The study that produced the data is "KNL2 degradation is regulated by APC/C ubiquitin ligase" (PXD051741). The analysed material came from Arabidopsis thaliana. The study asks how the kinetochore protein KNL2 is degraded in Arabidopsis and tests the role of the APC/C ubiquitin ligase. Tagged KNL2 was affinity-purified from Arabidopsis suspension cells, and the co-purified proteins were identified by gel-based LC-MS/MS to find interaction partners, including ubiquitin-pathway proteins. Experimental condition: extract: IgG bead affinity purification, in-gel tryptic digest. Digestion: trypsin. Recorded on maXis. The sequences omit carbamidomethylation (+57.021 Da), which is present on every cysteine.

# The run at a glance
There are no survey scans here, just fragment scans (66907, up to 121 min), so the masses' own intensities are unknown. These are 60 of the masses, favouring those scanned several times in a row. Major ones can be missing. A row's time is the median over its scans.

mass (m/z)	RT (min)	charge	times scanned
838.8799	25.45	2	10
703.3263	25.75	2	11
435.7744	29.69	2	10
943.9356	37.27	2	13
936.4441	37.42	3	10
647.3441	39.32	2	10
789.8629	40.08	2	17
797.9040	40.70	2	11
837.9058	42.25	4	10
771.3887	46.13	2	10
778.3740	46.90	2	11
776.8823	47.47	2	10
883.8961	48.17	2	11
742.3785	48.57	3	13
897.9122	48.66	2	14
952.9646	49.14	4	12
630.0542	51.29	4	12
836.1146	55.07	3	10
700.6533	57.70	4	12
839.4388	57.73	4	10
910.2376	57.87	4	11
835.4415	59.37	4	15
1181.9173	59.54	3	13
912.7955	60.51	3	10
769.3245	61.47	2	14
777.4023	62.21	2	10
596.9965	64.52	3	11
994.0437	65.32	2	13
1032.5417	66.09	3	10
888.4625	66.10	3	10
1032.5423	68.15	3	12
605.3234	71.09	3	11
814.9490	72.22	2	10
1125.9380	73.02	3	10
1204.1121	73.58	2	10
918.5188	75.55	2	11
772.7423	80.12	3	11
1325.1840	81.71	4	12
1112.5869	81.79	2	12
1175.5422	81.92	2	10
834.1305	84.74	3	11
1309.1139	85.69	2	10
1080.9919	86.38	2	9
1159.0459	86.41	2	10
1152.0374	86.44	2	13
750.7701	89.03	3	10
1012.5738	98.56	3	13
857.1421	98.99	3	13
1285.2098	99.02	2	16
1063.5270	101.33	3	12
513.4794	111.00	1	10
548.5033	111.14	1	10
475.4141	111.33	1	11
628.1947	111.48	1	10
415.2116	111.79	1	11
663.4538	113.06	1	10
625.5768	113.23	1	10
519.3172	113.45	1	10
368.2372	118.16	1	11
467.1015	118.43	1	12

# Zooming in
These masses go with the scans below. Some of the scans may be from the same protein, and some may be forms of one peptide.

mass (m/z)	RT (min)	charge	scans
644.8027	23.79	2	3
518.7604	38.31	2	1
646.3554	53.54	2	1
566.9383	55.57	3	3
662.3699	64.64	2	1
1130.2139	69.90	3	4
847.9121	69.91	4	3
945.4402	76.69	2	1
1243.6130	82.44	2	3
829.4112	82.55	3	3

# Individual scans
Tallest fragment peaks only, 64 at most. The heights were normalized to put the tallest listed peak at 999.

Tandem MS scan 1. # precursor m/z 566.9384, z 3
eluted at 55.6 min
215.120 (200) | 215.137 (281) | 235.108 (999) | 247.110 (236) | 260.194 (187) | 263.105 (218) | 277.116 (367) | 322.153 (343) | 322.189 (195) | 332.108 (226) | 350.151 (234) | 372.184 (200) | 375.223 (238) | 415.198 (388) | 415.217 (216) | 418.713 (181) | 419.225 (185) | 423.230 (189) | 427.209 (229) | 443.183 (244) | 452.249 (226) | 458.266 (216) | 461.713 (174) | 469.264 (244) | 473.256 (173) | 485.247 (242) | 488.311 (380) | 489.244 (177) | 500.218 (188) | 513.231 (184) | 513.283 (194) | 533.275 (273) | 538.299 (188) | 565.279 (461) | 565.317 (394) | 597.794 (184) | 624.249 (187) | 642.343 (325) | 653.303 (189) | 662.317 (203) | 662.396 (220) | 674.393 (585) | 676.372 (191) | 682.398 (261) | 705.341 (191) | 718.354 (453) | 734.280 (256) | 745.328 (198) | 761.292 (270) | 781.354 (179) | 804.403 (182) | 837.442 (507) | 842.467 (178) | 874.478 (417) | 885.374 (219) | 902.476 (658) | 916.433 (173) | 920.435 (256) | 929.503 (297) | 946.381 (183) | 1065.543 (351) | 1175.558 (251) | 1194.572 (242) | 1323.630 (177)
Peptide call: DFLEEYGYHLAVDK (prob. 99%)
Annotation:
215.120 (200) (unassigned) | 215.137 (281) (unassigned) | 235.108 (999) (a_2) | 247.110 (236) (unassigned) | 260.194 (187) (unassigned) | 263.105 (218) (b_2) | 277.116 (367) (unassigned) | 322.153 (343) (unassigned) | 322.189 (195) (internal HLA) | 332.108 (226) (unassigned) | 350.151 (234) (unassigned) | 372.184 (200) (unassigned) | 375.223 (238) (unassigned) | 415.198 (388) (unassigned) | 415.217 (216) (y_4-NH3) | 418.713 (181) (unassigned) | 419.225 (185) (unassigned) | 423.230 (189) (y_7++) | 427.209 (229) (unassigned) | 443.183 (244) (unassigned) | 452.249 (226) (unassigned) | 458.266 (216) (unassigned) | 461.713 (174) (unassigned) | 469.264 (244) (unassigned) | 473.256 (173) (unassigned) | 485.247 (242) (unassigned) | 488.311 (380) (unassigned) | 489.244 (177) (unassigned) | 500.218 (188) (unassigned) | 513.231 (184) (unassigned) | 513.283 (194) (unassigned) | 533.275 (273) (y_9++) | 538.299 (188) (unassigned) | 565.279 (461) (unassigned) | 565.317 (394) (unassigned) | 597.794 (184) (y_10++) | 624.249 (187) (unassigned) | 642.343 (325) (unassigned) | 653.303 (189) (y_11-H2O++) | 662.317 (203) (y_11++) | 662.396 (220) (unassigned) | 674.393 (585) (unassigned) | 676.372 (191) (unassigned) | 682.398 (261) (y_6) | 705.341 (191) (unassigned) | 718.354 (453) (unassigned) | 734.280 (256) (unassigned) | 745.328 (198) (unassigned) | 761.292 (270) (unassigned) | 781.354 (179) (unassigned) | 804.403 (182) (unassigned) | 837.442 (507) (unassigned) | 842.467 (178) (unassigned) | 874.478 (417) (unassigned) | 885.374 (219) (unassigned) | 902.476 (658) (y_8) | 916.433 (173) (unassigned) | 920.435 (256) (unassigned) | 929.503 (297) (unassigned) | 946.381 (183) (unassigned) | 1065.543 (351) (y_9) | 1175.558 (251) (unassigned) | 1194.572 (242) (y_10) | 1323.630 (177) (y_11)

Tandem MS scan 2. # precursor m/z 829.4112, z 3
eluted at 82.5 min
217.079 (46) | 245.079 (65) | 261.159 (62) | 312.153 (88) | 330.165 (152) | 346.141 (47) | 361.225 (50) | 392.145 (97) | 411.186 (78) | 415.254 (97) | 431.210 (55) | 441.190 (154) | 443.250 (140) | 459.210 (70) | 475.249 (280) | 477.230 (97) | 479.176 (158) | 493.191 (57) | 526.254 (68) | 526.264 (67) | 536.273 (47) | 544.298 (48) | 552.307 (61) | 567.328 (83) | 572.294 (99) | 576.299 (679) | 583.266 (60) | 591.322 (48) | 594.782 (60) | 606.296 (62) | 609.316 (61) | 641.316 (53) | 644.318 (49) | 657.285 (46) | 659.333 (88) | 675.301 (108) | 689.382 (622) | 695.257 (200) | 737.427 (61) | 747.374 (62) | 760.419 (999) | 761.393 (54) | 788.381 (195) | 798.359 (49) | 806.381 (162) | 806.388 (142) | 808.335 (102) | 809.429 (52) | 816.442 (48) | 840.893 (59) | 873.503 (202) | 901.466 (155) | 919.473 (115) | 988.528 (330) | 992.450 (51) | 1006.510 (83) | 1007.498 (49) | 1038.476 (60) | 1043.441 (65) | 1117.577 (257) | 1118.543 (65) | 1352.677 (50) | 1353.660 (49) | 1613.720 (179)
Peptide call: LSEIESFLSESFEDIALTDAAAK (prob. 99%)
Annotation:
217.079 (46) (unassigned) | 245.079 (65) (unassigned) | 261.159 (62) (internal FL) | 312.153 (88) (b_3-H2O) | 330.165 (152) (b_3) | 346.141 (47) (unassigned) | 361.225 (50) (unassigned) | 392.145 (97) (internal FED) | 411.186 (78) (unassigned) | 415.254 (97) (a_4) | 431.210 (55) (unassigned) | 441.190 (154) (unassigned) | 443.250 (140) (b_4) | 459.210 (70) (internal SEIE) | 475.249 (280) (y_5) | 477.230 (97) (unassigned) | 479.176 (158) (internal SFED) | 493.191 (57) (internal ESFE) | 526.254 (68) (unassigned) | 526.264 (67) (unassigned) | 536.273 (47) (unassigned) | 544.298 (48) (a_5) | 552.307 (61) (unassigned) | 567.328 (83) (unassigned) | 572.294 (99) (b_5) | 576.299 (679) (y_6) | 583.266 (60) (unassigned) | 591.322 (48) (unassigned) | 594.782 (60) (unassigned) | 606.296 (62) (unassigned) | 609.316 (61) (unassigned) | 641.316 (53) (b_6-H2O) | 644.318 (49) (unassigned) | 657.285 (46) (unassigned) | 659.333 (88) (b_6) | 675.301 (108) (unassigned) | 689.382 (622) (y_7) | 695.257 (200) (unassigned) | 737.427 (61) (unassigned) | 747.374 (62) (unassigned) | 760.419 (999) (y_8) | 761.393 (54) (unassigned) | 788.381 (195) (b_7-H2O) | 798.359 (49) (unassigned) | 806.381 (162) (unassigned) | 806.388 (142) (b_7) | 808.335 (102) (unassigned) | 809.429 (52) (unassigned) | 816.442 (48) (unassigned) | 840.893 (59) (unassigned) | 873.503 (202) (y_9) | 901.466 (155) (b_8-H2O) | 919.473 (115) (b_8) | 988.528 (330) (y_10) | 992.450 (51) (unassigned) | 1006.510 (83) (b_9) | 1007.498 (49) (unassigned) | 1038.476 (60) (unassigned) | 1043.441 (65) (unassigned) | 1117.577 (257) (y_11) | 1118.543 (65) (unassigned) | 1352.677 (50) (unassigned) | 1353.660 (49) (unassigned) | 1613.720 (179) (b_14)

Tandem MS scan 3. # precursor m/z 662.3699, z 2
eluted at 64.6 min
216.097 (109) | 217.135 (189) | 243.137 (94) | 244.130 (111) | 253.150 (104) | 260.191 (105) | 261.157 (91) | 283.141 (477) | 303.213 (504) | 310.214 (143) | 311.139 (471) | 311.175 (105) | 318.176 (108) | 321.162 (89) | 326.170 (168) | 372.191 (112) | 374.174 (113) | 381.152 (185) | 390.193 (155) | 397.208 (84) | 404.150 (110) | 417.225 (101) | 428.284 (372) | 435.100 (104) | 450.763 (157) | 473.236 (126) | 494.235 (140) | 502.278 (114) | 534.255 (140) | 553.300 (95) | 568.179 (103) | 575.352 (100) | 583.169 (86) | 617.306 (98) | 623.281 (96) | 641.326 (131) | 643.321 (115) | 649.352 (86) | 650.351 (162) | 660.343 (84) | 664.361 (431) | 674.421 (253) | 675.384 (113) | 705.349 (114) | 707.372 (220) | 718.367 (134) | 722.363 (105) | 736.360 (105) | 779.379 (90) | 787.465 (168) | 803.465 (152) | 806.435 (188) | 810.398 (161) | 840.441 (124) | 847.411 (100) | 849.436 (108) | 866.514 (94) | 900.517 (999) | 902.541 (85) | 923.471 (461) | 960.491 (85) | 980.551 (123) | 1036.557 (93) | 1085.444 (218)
Peptide call: FYIPEVFPALK (prob. 99%)
Annotation:
216.097 (109) (unassigned) | 217.135 (189) (unassigned) | 243.137 (94) (unassigned) | 244.130 (111) (unassigned) | 253.150 (104) (unassigned) | 260.191 (105) (unassigned) | 261.157 (91) (unassigned) | 283.141 (477) (a_2) | 303.213 (504) (unassigned) | 310.214 (143) (unassigned) | 311.139 (471) (b_2) | 311.175 (105) (unassigned) | 318.176 (108) (unassigned) | 321.162 (89) (unassigned) | 326.170 (168) (internal PEV) | 372.191 (112) (unassigned) | 374.174 (113) (unassigned) | 381.152 (185) (unassigned) | 390.193 (155) (unassigned) | 397.208 (84) (unassigned) | 404.150 (110) (unassigned) | 417.225 (101) (unassigned) | 428.284 (372) (y_4) | 435.100 (104) (unassigned) | 450.763 (157) (y_8++) | 473.236 (126) (internal PEVF) | 494.235 (140) (unassigned) | 502.278 (114) (unassigned) | 534.255 (140) (unassigned) | 553.300 (95) (unassigned) | 568.179 (103) (unassigned) | 575.352 (100) (y_5) | 583.169 (86) (unassigned) | 617.306 (98) (unassigned) | 623.281 (96) (unassigned) | 641.326 (131) (internal PEVFPA) | 643.321 (115) (unassigned) | 649.352 (86) (unassigned) | 650.351 (162) (unassigned) | 660.343 (84) (unassigned) | 664.361 (431) (unassigned) | 674.421 (253) (y_6) | 675.384 (113) (unassigned) | 705.349 (114) (unassigned) | 707.372 (220) (unassigned) | 718.367 (134) (unassigned) | 722.363 (105) (unassigned) | 736.360 (105) (unassigned) | 779.379 (90) (unassigned) | 787.465 (168) (unassigned) | 803.465 (152) (y_7) | 806.435 (188) (unassigned) | 810.398 (161) (unassigned) | 840.441 (124) (unassigned) | 847.411 (100) (unassigned) | 849.436 (108) (unassigned) | 866.514 (94) (unassigned) | 900.517 (999) (y_8) | 902.541 (85) (unassigned) | 923.471 (461) (unassigned) | 960.491 (85) (unassigned) | 980.551 (123) (unassigned) | 1036.557 (93) (unassigned) | 1085.444 (218) (unassigned)

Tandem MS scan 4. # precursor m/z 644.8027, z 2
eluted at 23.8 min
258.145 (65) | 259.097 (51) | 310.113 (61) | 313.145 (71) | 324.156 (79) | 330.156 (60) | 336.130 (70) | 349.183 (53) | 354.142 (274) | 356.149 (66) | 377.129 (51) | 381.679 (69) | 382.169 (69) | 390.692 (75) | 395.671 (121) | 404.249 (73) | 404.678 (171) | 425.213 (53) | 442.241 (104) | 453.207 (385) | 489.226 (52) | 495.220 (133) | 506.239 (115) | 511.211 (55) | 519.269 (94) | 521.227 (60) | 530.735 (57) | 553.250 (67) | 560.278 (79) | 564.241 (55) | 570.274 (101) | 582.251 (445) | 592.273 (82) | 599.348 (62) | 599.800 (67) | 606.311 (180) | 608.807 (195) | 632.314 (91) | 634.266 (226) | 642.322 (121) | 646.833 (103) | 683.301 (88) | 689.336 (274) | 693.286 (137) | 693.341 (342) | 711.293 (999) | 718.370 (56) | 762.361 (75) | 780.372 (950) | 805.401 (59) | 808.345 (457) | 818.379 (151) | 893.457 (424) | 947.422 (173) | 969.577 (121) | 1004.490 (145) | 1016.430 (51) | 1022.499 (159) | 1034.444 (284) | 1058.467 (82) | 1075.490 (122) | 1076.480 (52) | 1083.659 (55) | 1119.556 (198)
Peptide call: NVQEEGPSCLR (prob. 99%)
Annotation:
258.145 (65) (unassigned) | 259.097 (51) (unassigned) | 310.113 (61) (unassigned) | 313.145 (71) (unassigned) | 324.156 (79) (unassigned) | 330.156 (60) (unassigned) | 336.130 (70) (unassigned) | 349.183 (53) (unassigned) | 354.142 (274) (unassigned) | 356.149 (66) (unassigned) | 377.129 (51) (unassigned) | 381.679 (69) (unassigned) | 382.169 (69) (unassigned) | 390.692 (75) (unassigned) | 395.671 (121) (unassigned) | 404.249 (73) (unassigned) | 404.678 (171) (unassigned) | 425.213 (53) (unassigned) | 442.241 (104) (unassigned) | 453.207 (385) (b_4-H2O) | 489.226 (52) (unassigned) | 495.220 (133) (unassigned) | 506.239 (115) (unassigned) | 511.211 (55) (unassigned) | 519.269 (94) (unassigned) | 521.227 (60) (unassigned) | 530.735 (57) (unassigned) | 553.250 (67) (unassigned) | 560.278 (79) (unassigned) | 564.241 (55) (unassigned) | 570.274 (101) (unassigned) | 582.251 (445) (b_5-H2O) | 592.273 (82) (unassigned) | 599.348 (62) (unassigned) | 599.800 (67) (unassigned) | 606.311 (180) (unassigned) | 608.807 (195) (unassigned) | 632.314 (91) (y_5) | 634.266 (226) (unassigned) | 642.322 (121) (unassigned) | 646.833 (103) (unassigned) | 683.301 (88) (unassigned) | 689.336 (274) (y_6) | 693.286 (137) (unassigned) | 693.341 (342) (unassigned) | 711.293 (999) (unassigned) | 718.370 (56) (unassigned) | 762.361 (75) (unassigned) | 780.372 (950) (unassigned) | 805.401 (59) (unassigned) | 808.345 (457) (unassigned) | 818.379 (151) (y_7) | 893.457 (424) (unassigned) | 947.422 (173) (y_8) | 969.577 (121) (unassigned) | 1004.490 (145) (unassigned) | 1016.430 (51) (unassigned) | 1022.499 (159) (unassigned) | 1034.444 (284) (unassigned) | 1058.467 (82) (unassigned) | 1075.490 (122) (y_9) | 1076.480 (52) (unassigned) | 1083.659 (55) (unassigned) | 1119.556 (198) (unassigned)

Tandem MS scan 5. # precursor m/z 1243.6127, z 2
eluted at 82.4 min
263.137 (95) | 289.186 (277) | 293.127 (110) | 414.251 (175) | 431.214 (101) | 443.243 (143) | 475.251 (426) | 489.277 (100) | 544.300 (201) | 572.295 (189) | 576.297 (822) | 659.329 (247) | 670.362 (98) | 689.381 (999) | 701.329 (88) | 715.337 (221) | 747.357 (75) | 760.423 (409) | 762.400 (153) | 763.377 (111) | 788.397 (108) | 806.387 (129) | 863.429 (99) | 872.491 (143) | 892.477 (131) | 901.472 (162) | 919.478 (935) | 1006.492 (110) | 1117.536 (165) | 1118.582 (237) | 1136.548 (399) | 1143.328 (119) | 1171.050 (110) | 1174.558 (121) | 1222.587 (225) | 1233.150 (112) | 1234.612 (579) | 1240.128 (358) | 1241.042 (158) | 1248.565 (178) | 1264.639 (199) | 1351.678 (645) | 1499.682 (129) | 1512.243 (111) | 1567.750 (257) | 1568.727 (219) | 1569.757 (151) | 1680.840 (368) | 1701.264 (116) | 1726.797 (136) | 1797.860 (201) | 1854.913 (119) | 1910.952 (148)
The same neutral mass as scan 2, in a different charge state and at about the same time. Recurring here: that scan's b_6, b_7, b_8, b_9, y_5, y_6, y_7 and y_8.
Peptide call: LSEIESFLSESFEDIALTDAAAK (prob. 99%)
Annotation:
263.137 (95) (unassigned) | 289.186 (277) (y_3) | 293.127 (110) (unassigned) | 414.251 (175) (unassigned) | 431.214 (101) (unassigned) | 443.243 (143) (b_4) | 475.251 (426) (y_5) | 489.277 (100) (unassigned) | 544.300 (201) (a_5) | 572.295 (189) (b_5) | 576.297 (822) (y_6) | 659.329 (247) (b_6) | 670.362 (98) (unassigned) | 689.381 (999) (y_7) | 701.329 (88) (unassigned) | 715.337 (221) (unassigned) | 747.357 (75) (unassigned) | 760.423 (409) (y_8) | 762.400 (153) (unassigned) | 763.377 (111) (unassigned) | 788.397 (108) (b_7-H2O) | 806.387 (129) (b_7) | 863.429 (99) (unassigned) | 872.491 (143) (unassigned) | 892.477 (131) (unassigned) | 901.472 (162) (b_8-H2O) | 919.478 (935) (b_8) | 1006.492 (110) (b_9) | 1117.536 (165) (b_10-H2O) | 1118.582 (237) (unassigned) | 1136.548 (399) (unassigned) | 1143.328 (119) (unassigned) | 1171.050 (110) (unassigned) | 1174.558 (121) (unassigned) | 1222.587 (225) (b_11) | 1233.150 (112) (unassigned) | 1234.612 (579) (p-H2O++) | 1240.128 (358) (unassigned) | 1241.042 (158) (unassigned) | 1248.565 (178) (unassigned) | 1264.639 (199) (y_12) | 1351.678 (645) (y_13) | 1499.682 (129) (unassigned) | 1512.243 (111) (unassigned) | 1567.750 (257) (y_15) | 1568.727 (219) (unassigned) | 1569.757 (151) (unassigned) | 1680.840 (368) (y_16) | 1701.264 (116) (unassigned) | 1726.797 (136) (b_15) | 1797.860 (201) (b_16) | 1854.913 (119) (unassigned) | 1910.952 (148) (b_17)

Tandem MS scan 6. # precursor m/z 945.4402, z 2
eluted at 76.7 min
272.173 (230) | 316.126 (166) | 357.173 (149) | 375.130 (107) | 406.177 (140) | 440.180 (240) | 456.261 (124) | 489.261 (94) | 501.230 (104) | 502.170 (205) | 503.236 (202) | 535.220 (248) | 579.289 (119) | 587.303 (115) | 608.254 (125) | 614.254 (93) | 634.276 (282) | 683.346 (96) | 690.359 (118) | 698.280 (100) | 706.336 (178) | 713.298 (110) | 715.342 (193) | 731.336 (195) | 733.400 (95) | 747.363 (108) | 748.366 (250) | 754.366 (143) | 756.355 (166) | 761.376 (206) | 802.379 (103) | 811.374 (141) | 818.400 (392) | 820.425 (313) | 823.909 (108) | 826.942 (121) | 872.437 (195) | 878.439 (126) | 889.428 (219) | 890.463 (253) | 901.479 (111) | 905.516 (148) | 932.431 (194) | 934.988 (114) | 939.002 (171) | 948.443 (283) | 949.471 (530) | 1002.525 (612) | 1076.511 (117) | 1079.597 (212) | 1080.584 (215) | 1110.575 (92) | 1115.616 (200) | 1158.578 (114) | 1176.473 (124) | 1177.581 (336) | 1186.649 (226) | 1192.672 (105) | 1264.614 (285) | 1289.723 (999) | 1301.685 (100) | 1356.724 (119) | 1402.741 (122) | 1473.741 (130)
Peptide call: EYFWSDIESFINSPR (prob. 99%)
Annotation:
272.173 (230) (y_2) | 316.126 (166) (unassigned) | 357.173 (149) (unassigned) | 375.130 (107) (unassigned) | 406.177 (140) (unassigned) | 440.180 (240) (b_3) | 456.261 (124) (unassigned) | 489.261 (94) (unassigned) | 501.230 (104) (unassigned) | 502.170 (205) (unassigned) | 503.236 (202) (unassigned) | 535.220 (248) (unassigned) | 579.289 (119) (unassigned) | 587.303 (115) (unassigned) | 608.254 (125) (b_4-H2O) | 614.254 (93) (unassigned) | 634.276 (282) (unassigned) | 683.346 (96) (unassigned) | 690.359 (118) (unassigned) | 698.280 (100) (unassigned) | 706.336 (178) (unassigned) | 713.298 (110) (b_5) | 715.342 (193) (unassigned) | 731.336 (195) (unassigned) | 733.400 (95) (y_6) | 747.363 (108) (unassigned) | 748.366 (250) (unassigned) | 754.366 (143) (unassigned) | 756.355 (166) (unassigned) | 761.376 (206) (unassigned) | 802.379 (103) (unassigned) | 811.374 (141) (unassigned) | 818.400 (392) (unassigned) | 820.425 (313) (y_7) | 823.909 (108) (unassigned) | 826.942 (121) (unassigned) | 872.437 (195) (unassigned) | 878.439 (126) (unassigned) | 889.428 (219) (unassigned) | 890.463 (253) (unassigned) | 901.479 (111) (unassigned) | 905.516 (148) (unassigned) | 932.431 (194) (y_8-NH3) | 934.988 (114) (unassigned) | 939.002 (171) (unassigned) | 948.443 (283) (unassigned) | 949.471 (530) (y_8) | 1002.525 (612) (unassigned) | 1076.511 (117) (unassigned) | 1079.597 (212) (unassigned) | 1080.584 (215) (unassigned) | 1110.575 (92) (unassigned) | 1115.616 (200) (unassigned) | 1158.578 (114) (unassigned) | 1176.473 (124) (unassigned) | 1177.581 (336) (y_10) | 1186.649 (226) (unassigned) | 1192.672 (105) (unassigned) | 1264.614 (285) (y_11) | 1289.723 (999) (unassigned) | 1301.685 (100) (unassigned) | 1356.724 (119) (unassigned) | 1402.741 (122) (unassigned) | 1473.741 (130) (unassigned)

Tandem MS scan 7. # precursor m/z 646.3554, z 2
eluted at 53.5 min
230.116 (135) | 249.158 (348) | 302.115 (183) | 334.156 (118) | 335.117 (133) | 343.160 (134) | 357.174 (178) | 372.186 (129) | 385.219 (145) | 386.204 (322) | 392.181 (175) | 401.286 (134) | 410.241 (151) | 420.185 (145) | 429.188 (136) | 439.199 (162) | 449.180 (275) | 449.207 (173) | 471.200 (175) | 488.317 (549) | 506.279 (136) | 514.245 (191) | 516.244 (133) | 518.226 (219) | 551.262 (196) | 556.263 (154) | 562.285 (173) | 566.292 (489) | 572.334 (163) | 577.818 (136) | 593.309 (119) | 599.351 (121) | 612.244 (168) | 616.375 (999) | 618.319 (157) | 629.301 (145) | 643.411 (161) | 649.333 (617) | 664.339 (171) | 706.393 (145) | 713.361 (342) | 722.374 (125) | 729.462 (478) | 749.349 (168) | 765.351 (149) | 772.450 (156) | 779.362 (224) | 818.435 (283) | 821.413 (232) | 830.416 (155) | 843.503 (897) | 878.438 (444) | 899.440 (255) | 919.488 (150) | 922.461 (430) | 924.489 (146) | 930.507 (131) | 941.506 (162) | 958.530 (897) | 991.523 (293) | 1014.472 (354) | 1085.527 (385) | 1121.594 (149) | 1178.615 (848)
Peptide call: LGYDNLQSLIR (prob. 99%)
Annotation:
230.116 (135) (unassigned) | 249.158 (348) (unassigned) | 302.115 (183) (unassigned) | 334.156 (118) (unassigned) | 335.117 (133) (unassigned) | 343.160 (134) (internal DNL) | 357.174 (178) (unassigned) | 372.186 (129) (unassigned) | 385.219 (145) (unassigned) | 386.204 (322) (unassigned) | 392.181 (175) (unassigned) | 401.286 (134) (y_3) | 410.241 (151) (unassigned) | 420.185 (145) (unassigned) | 429.188 (136) (unassigned) | 439.199 (162) (unassigned) | 449.180 (275) (unassigned) | 449.207 (173) (b_4) | 471.200 (175) (unassigned) | 488.317 (549) (y_4) | 506.279 (136) (unassigned) | 514.245 (191) (unassigned) | 516.244 (133) (unassigned) | 518.226 (219) (unassigned) | 551.262 (196) (unassigned) | 556.263 (154) (unassigned) | 562.285 (173) (unassigned) | 566.292 (489) (unassigned) | 572.334 (163) (unassigned) | 577.818 (136) (unassigned) | 593.309 (119) (unassigned) | 599.351 (121) (y_5-NH3) | 612.244 (168) (unassigned) | 616.375 (999) (y_5) | 618.319 (157) (unassigned) | 629.301 (145) (unassigned) | 643.411 (161) (unassigned) | 649.333 (617) (unassigned) | 664.339 (171) (unassigned) | 706.393 (145) (unassigned) | 713.361 (342) (unassigned) | 722.374 (125) (unassigned) | 729.462 (478) (y_6) | 749.349 (168) (unassigned) | 765.351 (149) (unassigned) | 772.450 (156) (unassigned) | 779.362 (224) (unassigned) | 818.435 (283) (unassigned) | 821.413 (232) (unassigned) | 830.416 (155) (unassigned) | 843.503 (897) (y_7) | 878.438 (444) (unassigned) | 899.440 (255) (unassigned) | 919.488 (150) (unassigned) | 922.461 (430) (unassigned) | 924.489 (146) (unassigned) | 930.507 (131) (unassigned) | 941.506 (162) (y_8-NH3) | 958.530 (897) (y_8) | 991.523 (293) (unassigned) | 1014.472 (354) (unassigned) | 1085.527 (385) (unassigned) | 1121.594 (149) (y_9) | 1178.615 (848) (y_10)

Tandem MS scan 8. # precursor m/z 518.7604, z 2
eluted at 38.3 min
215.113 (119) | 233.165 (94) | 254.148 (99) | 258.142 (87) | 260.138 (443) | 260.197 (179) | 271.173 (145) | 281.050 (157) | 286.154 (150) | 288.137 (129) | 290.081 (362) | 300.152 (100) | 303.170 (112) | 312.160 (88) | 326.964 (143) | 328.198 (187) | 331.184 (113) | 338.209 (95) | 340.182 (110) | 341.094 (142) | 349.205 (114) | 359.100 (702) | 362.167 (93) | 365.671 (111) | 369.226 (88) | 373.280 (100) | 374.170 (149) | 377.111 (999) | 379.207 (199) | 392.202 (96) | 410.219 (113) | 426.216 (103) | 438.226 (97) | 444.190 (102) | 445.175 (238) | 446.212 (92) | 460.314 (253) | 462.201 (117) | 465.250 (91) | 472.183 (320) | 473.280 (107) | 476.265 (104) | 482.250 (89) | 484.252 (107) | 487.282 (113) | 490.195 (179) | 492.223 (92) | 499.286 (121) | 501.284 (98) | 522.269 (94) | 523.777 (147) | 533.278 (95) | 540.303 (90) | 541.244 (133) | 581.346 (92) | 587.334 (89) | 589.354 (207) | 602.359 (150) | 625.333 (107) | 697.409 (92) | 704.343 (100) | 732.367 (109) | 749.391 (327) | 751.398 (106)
Peptide call: TWCESILK (prob. 99%)
Annotation:
215.113 (119) (unassigned) | 233.165 (94) (unassigned) | 254.148 (99) (unassigned) | 258.142 (87) (unassigned) | 260.138 (443) (a_2) | 260.197 (179) (y_2) | 271.173 (145) (unassigned) | 281.050 (157) (unassigned) | 286.154 (150) (unassigned) | 288.137 (129) (b_2) | 290.081 (362) (unassigned) | 300.152 (100) (unassigned) | 303.170 (112) (unassigned) | 312.160 (88) (unassigned) | 326.964 (143) (unassigned) | 328.198 (187) (unassigned) | 331.184 (113) (unassigned) | 338.209 (95) (unassigned) | 340.182 (110) (unassigned) | 341.094 (142) (unassigned) | 349.205 (114) (unassigned) | 359.100 (702) (unassigned) | 362.167 (93) (unassigned) | 365.671 (111) (unassigned) | 369.226 (88) (unassigned) | 373.280 (100) (y_3) | 374.170 (149) (unassigned) | 377.111 (999) (unassigned) | 379.207 (199) (unassigned) | 392.202 (96) (unassigned) | 410.219 (113) (unassigned) | 426.216 (103) (unassigned) | 438.226 (97) (unassigned) | 444.190 (102) (unassigned) | 445.175 (238) (unassigned) | 446.212 (92) (unassigned) | 460.314 (253) (y_4) | 462.201 (117) (unassigned) | 465.250 (91) (unassigned) | 472.183 (320) (unassigned) | 473.280 (107) (unassigned) | 476.265 (104) (unassigned) | 482.250 (89) (unassigned) | 484.252 (107) (unassigned) | 487.282 (113) (unassigned) | 490.195 (179) (unassigned) | 492.223 (92) (unassigned) | 499.286 (121) (unassigned) | 501.284 (98) (unassigned) | 522.269 (94) (unassigned) | 523.777 (147) (unassigned) | 533.278 (95) (unassigned) | 540.303 (90) (unassigned) | 541.244 (133) (unassigned) | 581.346 (92) (unassigned) | 587.334 (89) (unassigned) | 589.354 (207) (y_5) | 602.359 (150) (unassigned) | 625.333 (107) (unassigned) | 697.409 (92) (unassigned) | 704.343 (100) (unassigned) | 732.367 (109) (y_6-NH3) | 749.391 (327) (y_6) | 751.398 (106) (unassigned)

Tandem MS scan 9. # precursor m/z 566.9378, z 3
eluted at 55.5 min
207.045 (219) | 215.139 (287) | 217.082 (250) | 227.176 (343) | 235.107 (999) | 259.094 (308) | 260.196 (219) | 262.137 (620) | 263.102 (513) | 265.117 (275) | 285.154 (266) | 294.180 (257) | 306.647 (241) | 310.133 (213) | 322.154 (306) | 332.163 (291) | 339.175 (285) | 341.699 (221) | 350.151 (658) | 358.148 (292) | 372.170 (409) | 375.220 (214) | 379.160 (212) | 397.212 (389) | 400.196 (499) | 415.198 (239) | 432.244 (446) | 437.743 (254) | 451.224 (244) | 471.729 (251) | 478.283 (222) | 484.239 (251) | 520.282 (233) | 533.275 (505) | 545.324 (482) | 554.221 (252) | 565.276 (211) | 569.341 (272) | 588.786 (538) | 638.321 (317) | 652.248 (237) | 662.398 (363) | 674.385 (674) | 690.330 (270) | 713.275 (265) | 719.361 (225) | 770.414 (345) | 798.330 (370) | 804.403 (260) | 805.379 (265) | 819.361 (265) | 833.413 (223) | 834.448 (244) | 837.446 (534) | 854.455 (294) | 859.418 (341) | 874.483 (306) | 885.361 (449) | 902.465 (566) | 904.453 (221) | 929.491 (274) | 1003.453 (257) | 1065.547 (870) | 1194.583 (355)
The same precursor as scan 1 and at about the same time. Shared peaks include that scan's b_2, y_8, y_9, y_9++ and y_10.
Peptide call: DFLEEYGYHLAVDK (prob. 99%)
Annotation:
207.045 (219) (unassigned) | 215.139 (287) (unassigned) | 217.082 (250) (unassigned) | 227.176 (343) (unassigned) | 235.107 (999) (a_2) | 259.094 (308) (unassigned) | 260.196 (219) (unassigned) | 262.137 (620) (y_2) | 263.102 (513) (b_2) | 265.117 (275) (unassigned) | 285.154 (266) (unassigned) | 294.180 (257) (unassigned) | 306.647 (241) (unassigned) | 310.133 (213) (unassigned) | 322.154 (306) (unassigned) | 332.163 (291) (unassigned) | 339.175 (285) (unassigned) | 341.699 (221) (y_6++) | 350.151 (658) (unassigned) | 358.148 (292) (internal GYH) | 372.170 (409) (unassigned) | 375.220 (214) (unassigned) | 379.160 (212) (unassigned) | 397.212 (389) (unassigned) | 400.196 (499) (unassigned) | 415.198 (239) (unassigned) | 432.244 (446) (y_4) | 437.743 (254) (unassigned) | 451.224 (244) (unassigned) | 471.729 (251) (unassigned) | 478.283 (222) (unassigned) | 484.239 (251) (unassigned) | 520.282 (233) (unassigned) | 533.275 (505) (y_9++) | 545.324 (482) (y_5) | 554.221 (252) (unassigned) | 565.276 (211) (unassigned) | 569.341 (272) (unassigned) | 588.786 (538) (y_10-H2O++) | 638.321 (317) (unassigned) | 652.248 (237) (unassigned) | 662.398 (363) (unassigned) | 674.385 (674) (unassigned) | 690.330 (270) (unassigned) | 713.275 (265) (unassigned) | 719.361 (225) (unassigned) | 770.414 (345) (unassigned) | 798.330 (370) (unassigned) | 804.403 (260) (unassigned) | 805.379 (265) (unassigned) | 819.361 (265) (unassigned) | 833.413 (223) (unassigned) | 834.448 (244) (unassigned) | 837.446 (534) (unassigned) | 854.455 (294) (unassigned) | 859.418 (341) (unassigned) | 874.483 (306) (unassigned) | 885.361 (449) (unassigned) | 902.465 (566) (y_8) | 904.453 (221) (unassigned) | 929.491 (274) (unassigned) | 1003.453 (257) (unassigned) | 1065.547 (870) (y_9) | 1194.583 (355) (y_10)

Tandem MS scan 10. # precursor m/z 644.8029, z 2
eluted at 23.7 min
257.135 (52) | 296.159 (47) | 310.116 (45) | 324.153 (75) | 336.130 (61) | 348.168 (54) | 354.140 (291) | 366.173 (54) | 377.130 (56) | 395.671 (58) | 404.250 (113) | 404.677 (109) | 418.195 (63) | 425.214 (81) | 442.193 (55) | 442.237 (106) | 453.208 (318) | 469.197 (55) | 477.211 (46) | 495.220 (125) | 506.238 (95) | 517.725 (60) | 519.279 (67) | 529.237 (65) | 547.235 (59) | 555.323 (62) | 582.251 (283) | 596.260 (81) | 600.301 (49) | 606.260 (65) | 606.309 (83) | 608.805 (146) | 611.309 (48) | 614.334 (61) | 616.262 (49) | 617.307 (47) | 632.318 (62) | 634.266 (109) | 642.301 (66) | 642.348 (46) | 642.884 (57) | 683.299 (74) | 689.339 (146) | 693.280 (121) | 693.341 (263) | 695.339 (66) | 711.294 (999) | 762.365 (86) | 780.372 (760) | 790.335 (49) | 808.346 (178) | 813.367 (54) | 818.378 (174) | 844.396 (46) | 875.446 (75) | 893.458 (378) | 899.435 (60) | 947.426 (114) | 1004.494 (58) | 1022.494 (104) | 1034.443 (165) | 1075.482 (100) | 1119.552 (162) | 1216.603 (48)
The same precursor as scan 4 and at about the same time. Recurring here: that scan's y_5, y_6, y_7, y_8 and y_9.
Peptide call: NVQEEGPSCLR (prob. 99%)
Annotation:
257.135 (52) (unassigned) | 296.159 (47) (unassigned) | 310.116 (45) (unassigned) | 324.153 (75) (unassigned) | 336.130 (61) (unassigned) | 348.168 (54) (unassigned) | 354.140 (291) (unassigned) | 366.173 (54) (unassigned) | 377.130 (56) (unassigned) | 395.671 (58) (unassigned) | 404.250 (113) (unassigned) | 404.677 (109) (unassigned) | 418.195 (63) (unassigned) | 425.214 (81) (unassigned) | 442.193 (55) (unassigned) | 442.237 (106) (unassigned) | 453.208 (318) (b_4-H2O) | 469.197 (55) (unassigned) | 477.211 (46) (unassigned) | 495.220 (125) (unassigned) | 506.238 (95) (unassigned) | 517.725 (60) (unassigned) | 519.279 (67) (unassigned) | 529.237 (65) (y_9-H2O++) | 547.235 (59) (unassigned) | 555.323 (62) (unassigned) | 582.251 (283) (b_5-H2O) | 596.260 (81) (unassigned) | 600.301 (49) (unassigned) | 606.260 (65) (unassigned) | 606.309 (83) (unassigned) | 608.805 (146) (unassigned) | 611.309 (48) (unassigned) | 614.334 (61) (unassigned) | 616.262 (49) (unassigned) | 617.307 (47) (unassigned) | 632.318 (62) (y_5) | 634.266 (109) (unassigned) | 642.301 (66) (unassigned) | 642.348 (46) (unassigned) | 642.884 (57) (unassigned) | 683.299 (74) (unassigned) | 689.339 (146) (y_6) | 693.280 (121) (unassigned) | 693.341 (263) (unassigned) | 695.339 (66) (unassigned) | 711.294 (999) (unassigned) | 762.365 (86) (unassigned) | 780.372 (760) (unassigned) | 790.335 (49) (unassigned) | 808.346 (178) (unassigned) | 813.367 (54) (unassigned) | 818.378 (174) (y_7) | 844.396 (46) (unassigned) | 875.446 (75) (unassigned) | 893.458 (378) (unassigned) | 899.435 (60) (unassigned) | 947.426 (114) (y_8) | 1004.494 (58) (unassigned) | 1022.494 (104) (unassigned) | 1034.443 (165) (unassigned) | 1075.482 (100) (y_9) | 1119.552 (162) (unassigned) | 1216.603 (48) (unassigned)

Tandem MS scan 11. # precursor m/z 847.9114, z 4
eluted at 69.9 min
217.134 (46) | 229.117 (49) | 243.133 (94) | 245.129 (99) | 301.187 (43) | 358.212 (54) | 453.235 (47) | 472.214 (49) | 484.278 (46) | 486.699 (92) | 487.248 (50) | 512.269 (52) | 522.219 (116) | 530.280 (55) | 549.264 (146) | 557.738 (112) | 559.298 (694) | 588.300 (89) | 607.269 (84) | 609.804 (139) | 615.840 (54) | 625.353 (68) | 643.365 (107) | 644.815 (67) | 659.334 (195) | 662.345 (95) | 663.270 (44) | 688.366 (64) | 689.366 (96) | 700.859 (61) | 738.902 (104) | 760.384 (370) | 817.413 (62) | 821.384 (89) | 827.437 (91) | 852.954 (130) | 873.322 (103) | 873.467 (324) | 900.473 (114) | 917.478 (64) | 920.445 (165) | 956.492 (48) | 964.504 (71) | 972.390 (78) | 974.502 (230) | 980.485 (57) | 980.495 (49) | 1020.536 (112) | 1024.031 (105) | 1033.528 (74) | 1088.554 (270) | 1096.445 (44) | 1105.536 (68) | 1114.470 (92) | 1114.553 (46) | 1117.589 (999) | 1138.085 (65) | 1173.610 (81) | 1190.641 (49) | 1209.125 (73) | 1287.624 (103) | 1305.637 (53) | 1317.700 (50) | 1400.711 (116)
Peptide call: NAAEDEENVAAVEVNEEVVGILQHASANPVDR (prob. 90%)
Annotation:
217.134 (46) (unassigned) | 229.117 (49) (unassigned) | 243.133 (94) (unassigned) | 245.129 (99) (unassigned) | 301.187 (43) (unassigned) | 358.212 (54) (unassigned) | 453.235 (47) (unassigned) | 472.214 (49) (unassigned) | 484.278 (46) (unassigned) | 486.699 (92) (unassigned) | 487.248 (50) (unassigned) | 512.269 (52) (unassigned) | 522.219 (116) (unassigned) | 530.280 (55) (unassigned) | 549.264 (146) (unassigned) | 557.738 (112) (unassigned) | 559.298 (694) (unassigned) | 588.300 (89) (unassigned) | 607.269 (84) (unassigned) | 609.804 (139) (unassigned) | 615.840 (54) (unassigned) | 625.353 (68) (unassigned) | 643.365 (107) (unassigned) | 644.815 (67) (unassigned) | 659.334 (195) (unassigned) | 662.345 (95) (unassigned) | 663.270 (44) (unassigned) | 688.366 (64) (unassigned) | 689.366 (96) (y_13++) | 700.859 (61) (unassigned) | 738.902 (104) (y_14++) | 760.384 (370) (unassigned) | 817.413 (62) (unassigned) | 821.384 (89) (unassigned) | 827.437 (91) (unassigned) | 852.954 (130) (y_16++) | 873.322 (103) (b_8) | 873.467 (324) (unassigned) | 900.473 (114) (unassigned) | 917.478 (64) (y_17++) | 920.445 (165) (unassigned) | 956.492 (48) (unassigned) | 964.504 (71) (unassigned) | 972.390 (78) (b_9) | 974.502 (230) (y_18++) | 980.485 (57) (unassigned) | 980.495 (49) (unassigned) | 1020.536 (112) (unassigned) | 1024.031 (105) (y_19++) | 1033.528 (74) (unassigned) | 1088.554 (270) (y_20++) | 1096.445 (44) (b_11-H2O) | 1105.536 (68) (unassigned) | 1114.470 (92) (b_11) | 1114.553 (46) (unassigned) | 1117.589 (999) (unassigned) | 1138.085 (65) (y_21++) | 1173.610 (81) (y_22++) | 1190.641 (49) (unassigned) | 1209.125 (73) (y_23++) | 1287.624 (103) (unassigned) | 1305.637 (53) (unassigned) | 1317.700 (50) (unassigned) | 1400.711 (116) (unassigned)

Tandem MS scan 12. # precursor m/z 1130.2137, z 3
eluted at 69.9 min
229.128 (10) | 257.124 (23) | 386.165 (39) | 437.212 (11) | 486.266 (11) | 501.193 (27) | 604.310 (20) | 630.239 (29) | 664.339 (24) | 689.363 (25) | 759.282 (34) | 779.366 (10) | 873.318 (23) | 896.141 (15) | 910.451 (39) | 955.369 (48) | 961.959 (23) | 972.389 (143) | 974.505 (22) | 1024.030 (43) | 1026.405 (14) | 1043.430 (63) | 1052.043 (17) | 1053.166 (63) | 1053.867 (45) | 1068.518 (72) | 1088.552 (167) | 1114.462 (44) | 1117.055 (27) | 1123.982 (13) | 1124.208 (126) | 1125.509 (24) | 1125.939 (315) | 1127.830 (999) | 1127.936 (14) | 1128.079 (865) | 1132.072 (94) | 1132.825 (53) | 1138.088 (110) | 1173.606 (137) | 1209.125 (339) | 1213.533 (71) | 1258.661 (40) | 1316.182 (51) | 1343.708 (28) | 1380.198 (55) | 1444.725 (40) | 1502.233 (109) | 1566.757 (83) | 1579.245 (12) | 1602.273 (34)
Same neutral mass as scan 11, at another charge and at about the same time. Shared peaks include that scan's b_11, y_13++, y_18++, y_19++, y_20++, y_21++, y_22++ and y_23++.
Peptide call: NAAEDEENVAAVEVNEEVVGILQHASANPVDR (prob. 99%)
Annotation:
229.128 (10) (a_3) | 257.124 (23) (b_3) | 386.165 (39) (b_4) | 437.212 (11) (unassigned) | 486.266 (11) (y_4) | 501.193 (27) (b_5) | 604.310 (20) (y_11++) | 630.239 (29) (b_6) | 664.339 (24) (unassigned) | 689.363 (25) (y_13++) | 759.282 (34) (b_7) | 779.366 (10) (unassigned) | 873.318 (23) (b_8) | 896.141 (15) (unassigned) | 910.451 (39) (unassigned) | 955.369 (48) (b_9-NH3) | 961.959 (23) (unassigned) | 972.389 (143) (b_9) | 974.505 (22) (y_18++) | 1024.030 (43) (y_19++) | 1026.405 (14) (b_10-NH3) | 1043.430 (63) (b_10) | 1052.043 (17) (unassigned) | 1053.166 (63) (unassigned) | 1053.867 (45) (unassigned) | 1068.518 (72) (y_30+++) | 1088.552 (167) (y_20++) | 1114.462 (44) (b_11) | 1117.055 (27) (unassigned) | 1123.982 (13) (unassigned) | 1124.208 (126) (p-H2O+++) | 1125.509 (24) (unassigned) | 1125.939 (315) (unassigned) | 1127.830 (999) (unassigned) | 1127.936 (14) (unassigned) | 1128.079 (865) (unassigned) | 1132.072 (94) (unassigned) | 1132.825 (53) (unassigned) | 1138.088 (110) (y_21++) | 1173.606 (137) (y_22++) | 1209.125 (339) (y_23++) | 1213.533 (71) (b_12) | 1258.661 (40) (y_24++) | 1316.182 (51) (unassigned) | 1343.708 (28) (unassigned) | 1380.198 (55) (y_26++) | 1444.725 (40) (y_27++) | 1502.233 (109) (y_28++) | 1566.757 (83) (y_29++) | 1579.245 (12) (unassigned) | 1602.273 (34) (y_30++)

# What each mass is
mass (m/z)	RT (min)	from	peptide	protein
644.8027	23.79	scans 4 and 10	NVQEEGPSCLR	MNU2
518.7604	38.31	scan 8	TWCESILK	PIRL9
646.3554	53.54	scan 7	LGYDNLQSLIR	MNU2
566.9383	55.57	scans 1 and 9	DFLEEYGYHLAVDK	MNU2
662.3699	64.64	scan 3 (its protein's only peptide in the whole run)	FYIPEVFPALK	GAUT10 (rests on one peptide)
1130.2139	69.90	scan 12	NAAEDEENVAAVEVNEEVVGILQHASANPVDR	PIRL9
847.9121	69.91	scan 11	NAAEDEENVAAVEVNEEVVGILQHASANPVDR	PIRL9
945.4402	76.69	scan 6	EYFWSDIESFINSPR	MNU2
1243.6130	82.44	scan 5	LSEIESFLSESFEDIALTDAAAK	PIRL9
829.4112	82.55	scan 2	LSEIESFLSESFEDIALTDAAAK	PIRL9

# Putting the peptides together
- Scans 1, 4, 6, 7, 9 and 10: 4 peptides of Emb|CAB71880.1 (MNU2, Q9FIC2). These scans cover residues 604-618, 635-645 and 766-790 of its 924 residues.
- Scans 2, 5, 8, 11 and 12: 3 peptides of Plant intracellular Ras-group-related LRR protein 9 (PIRL9, Q8VYG9). These scans cover residues 100-122, 135-142 and 171-202 of its 499 residues.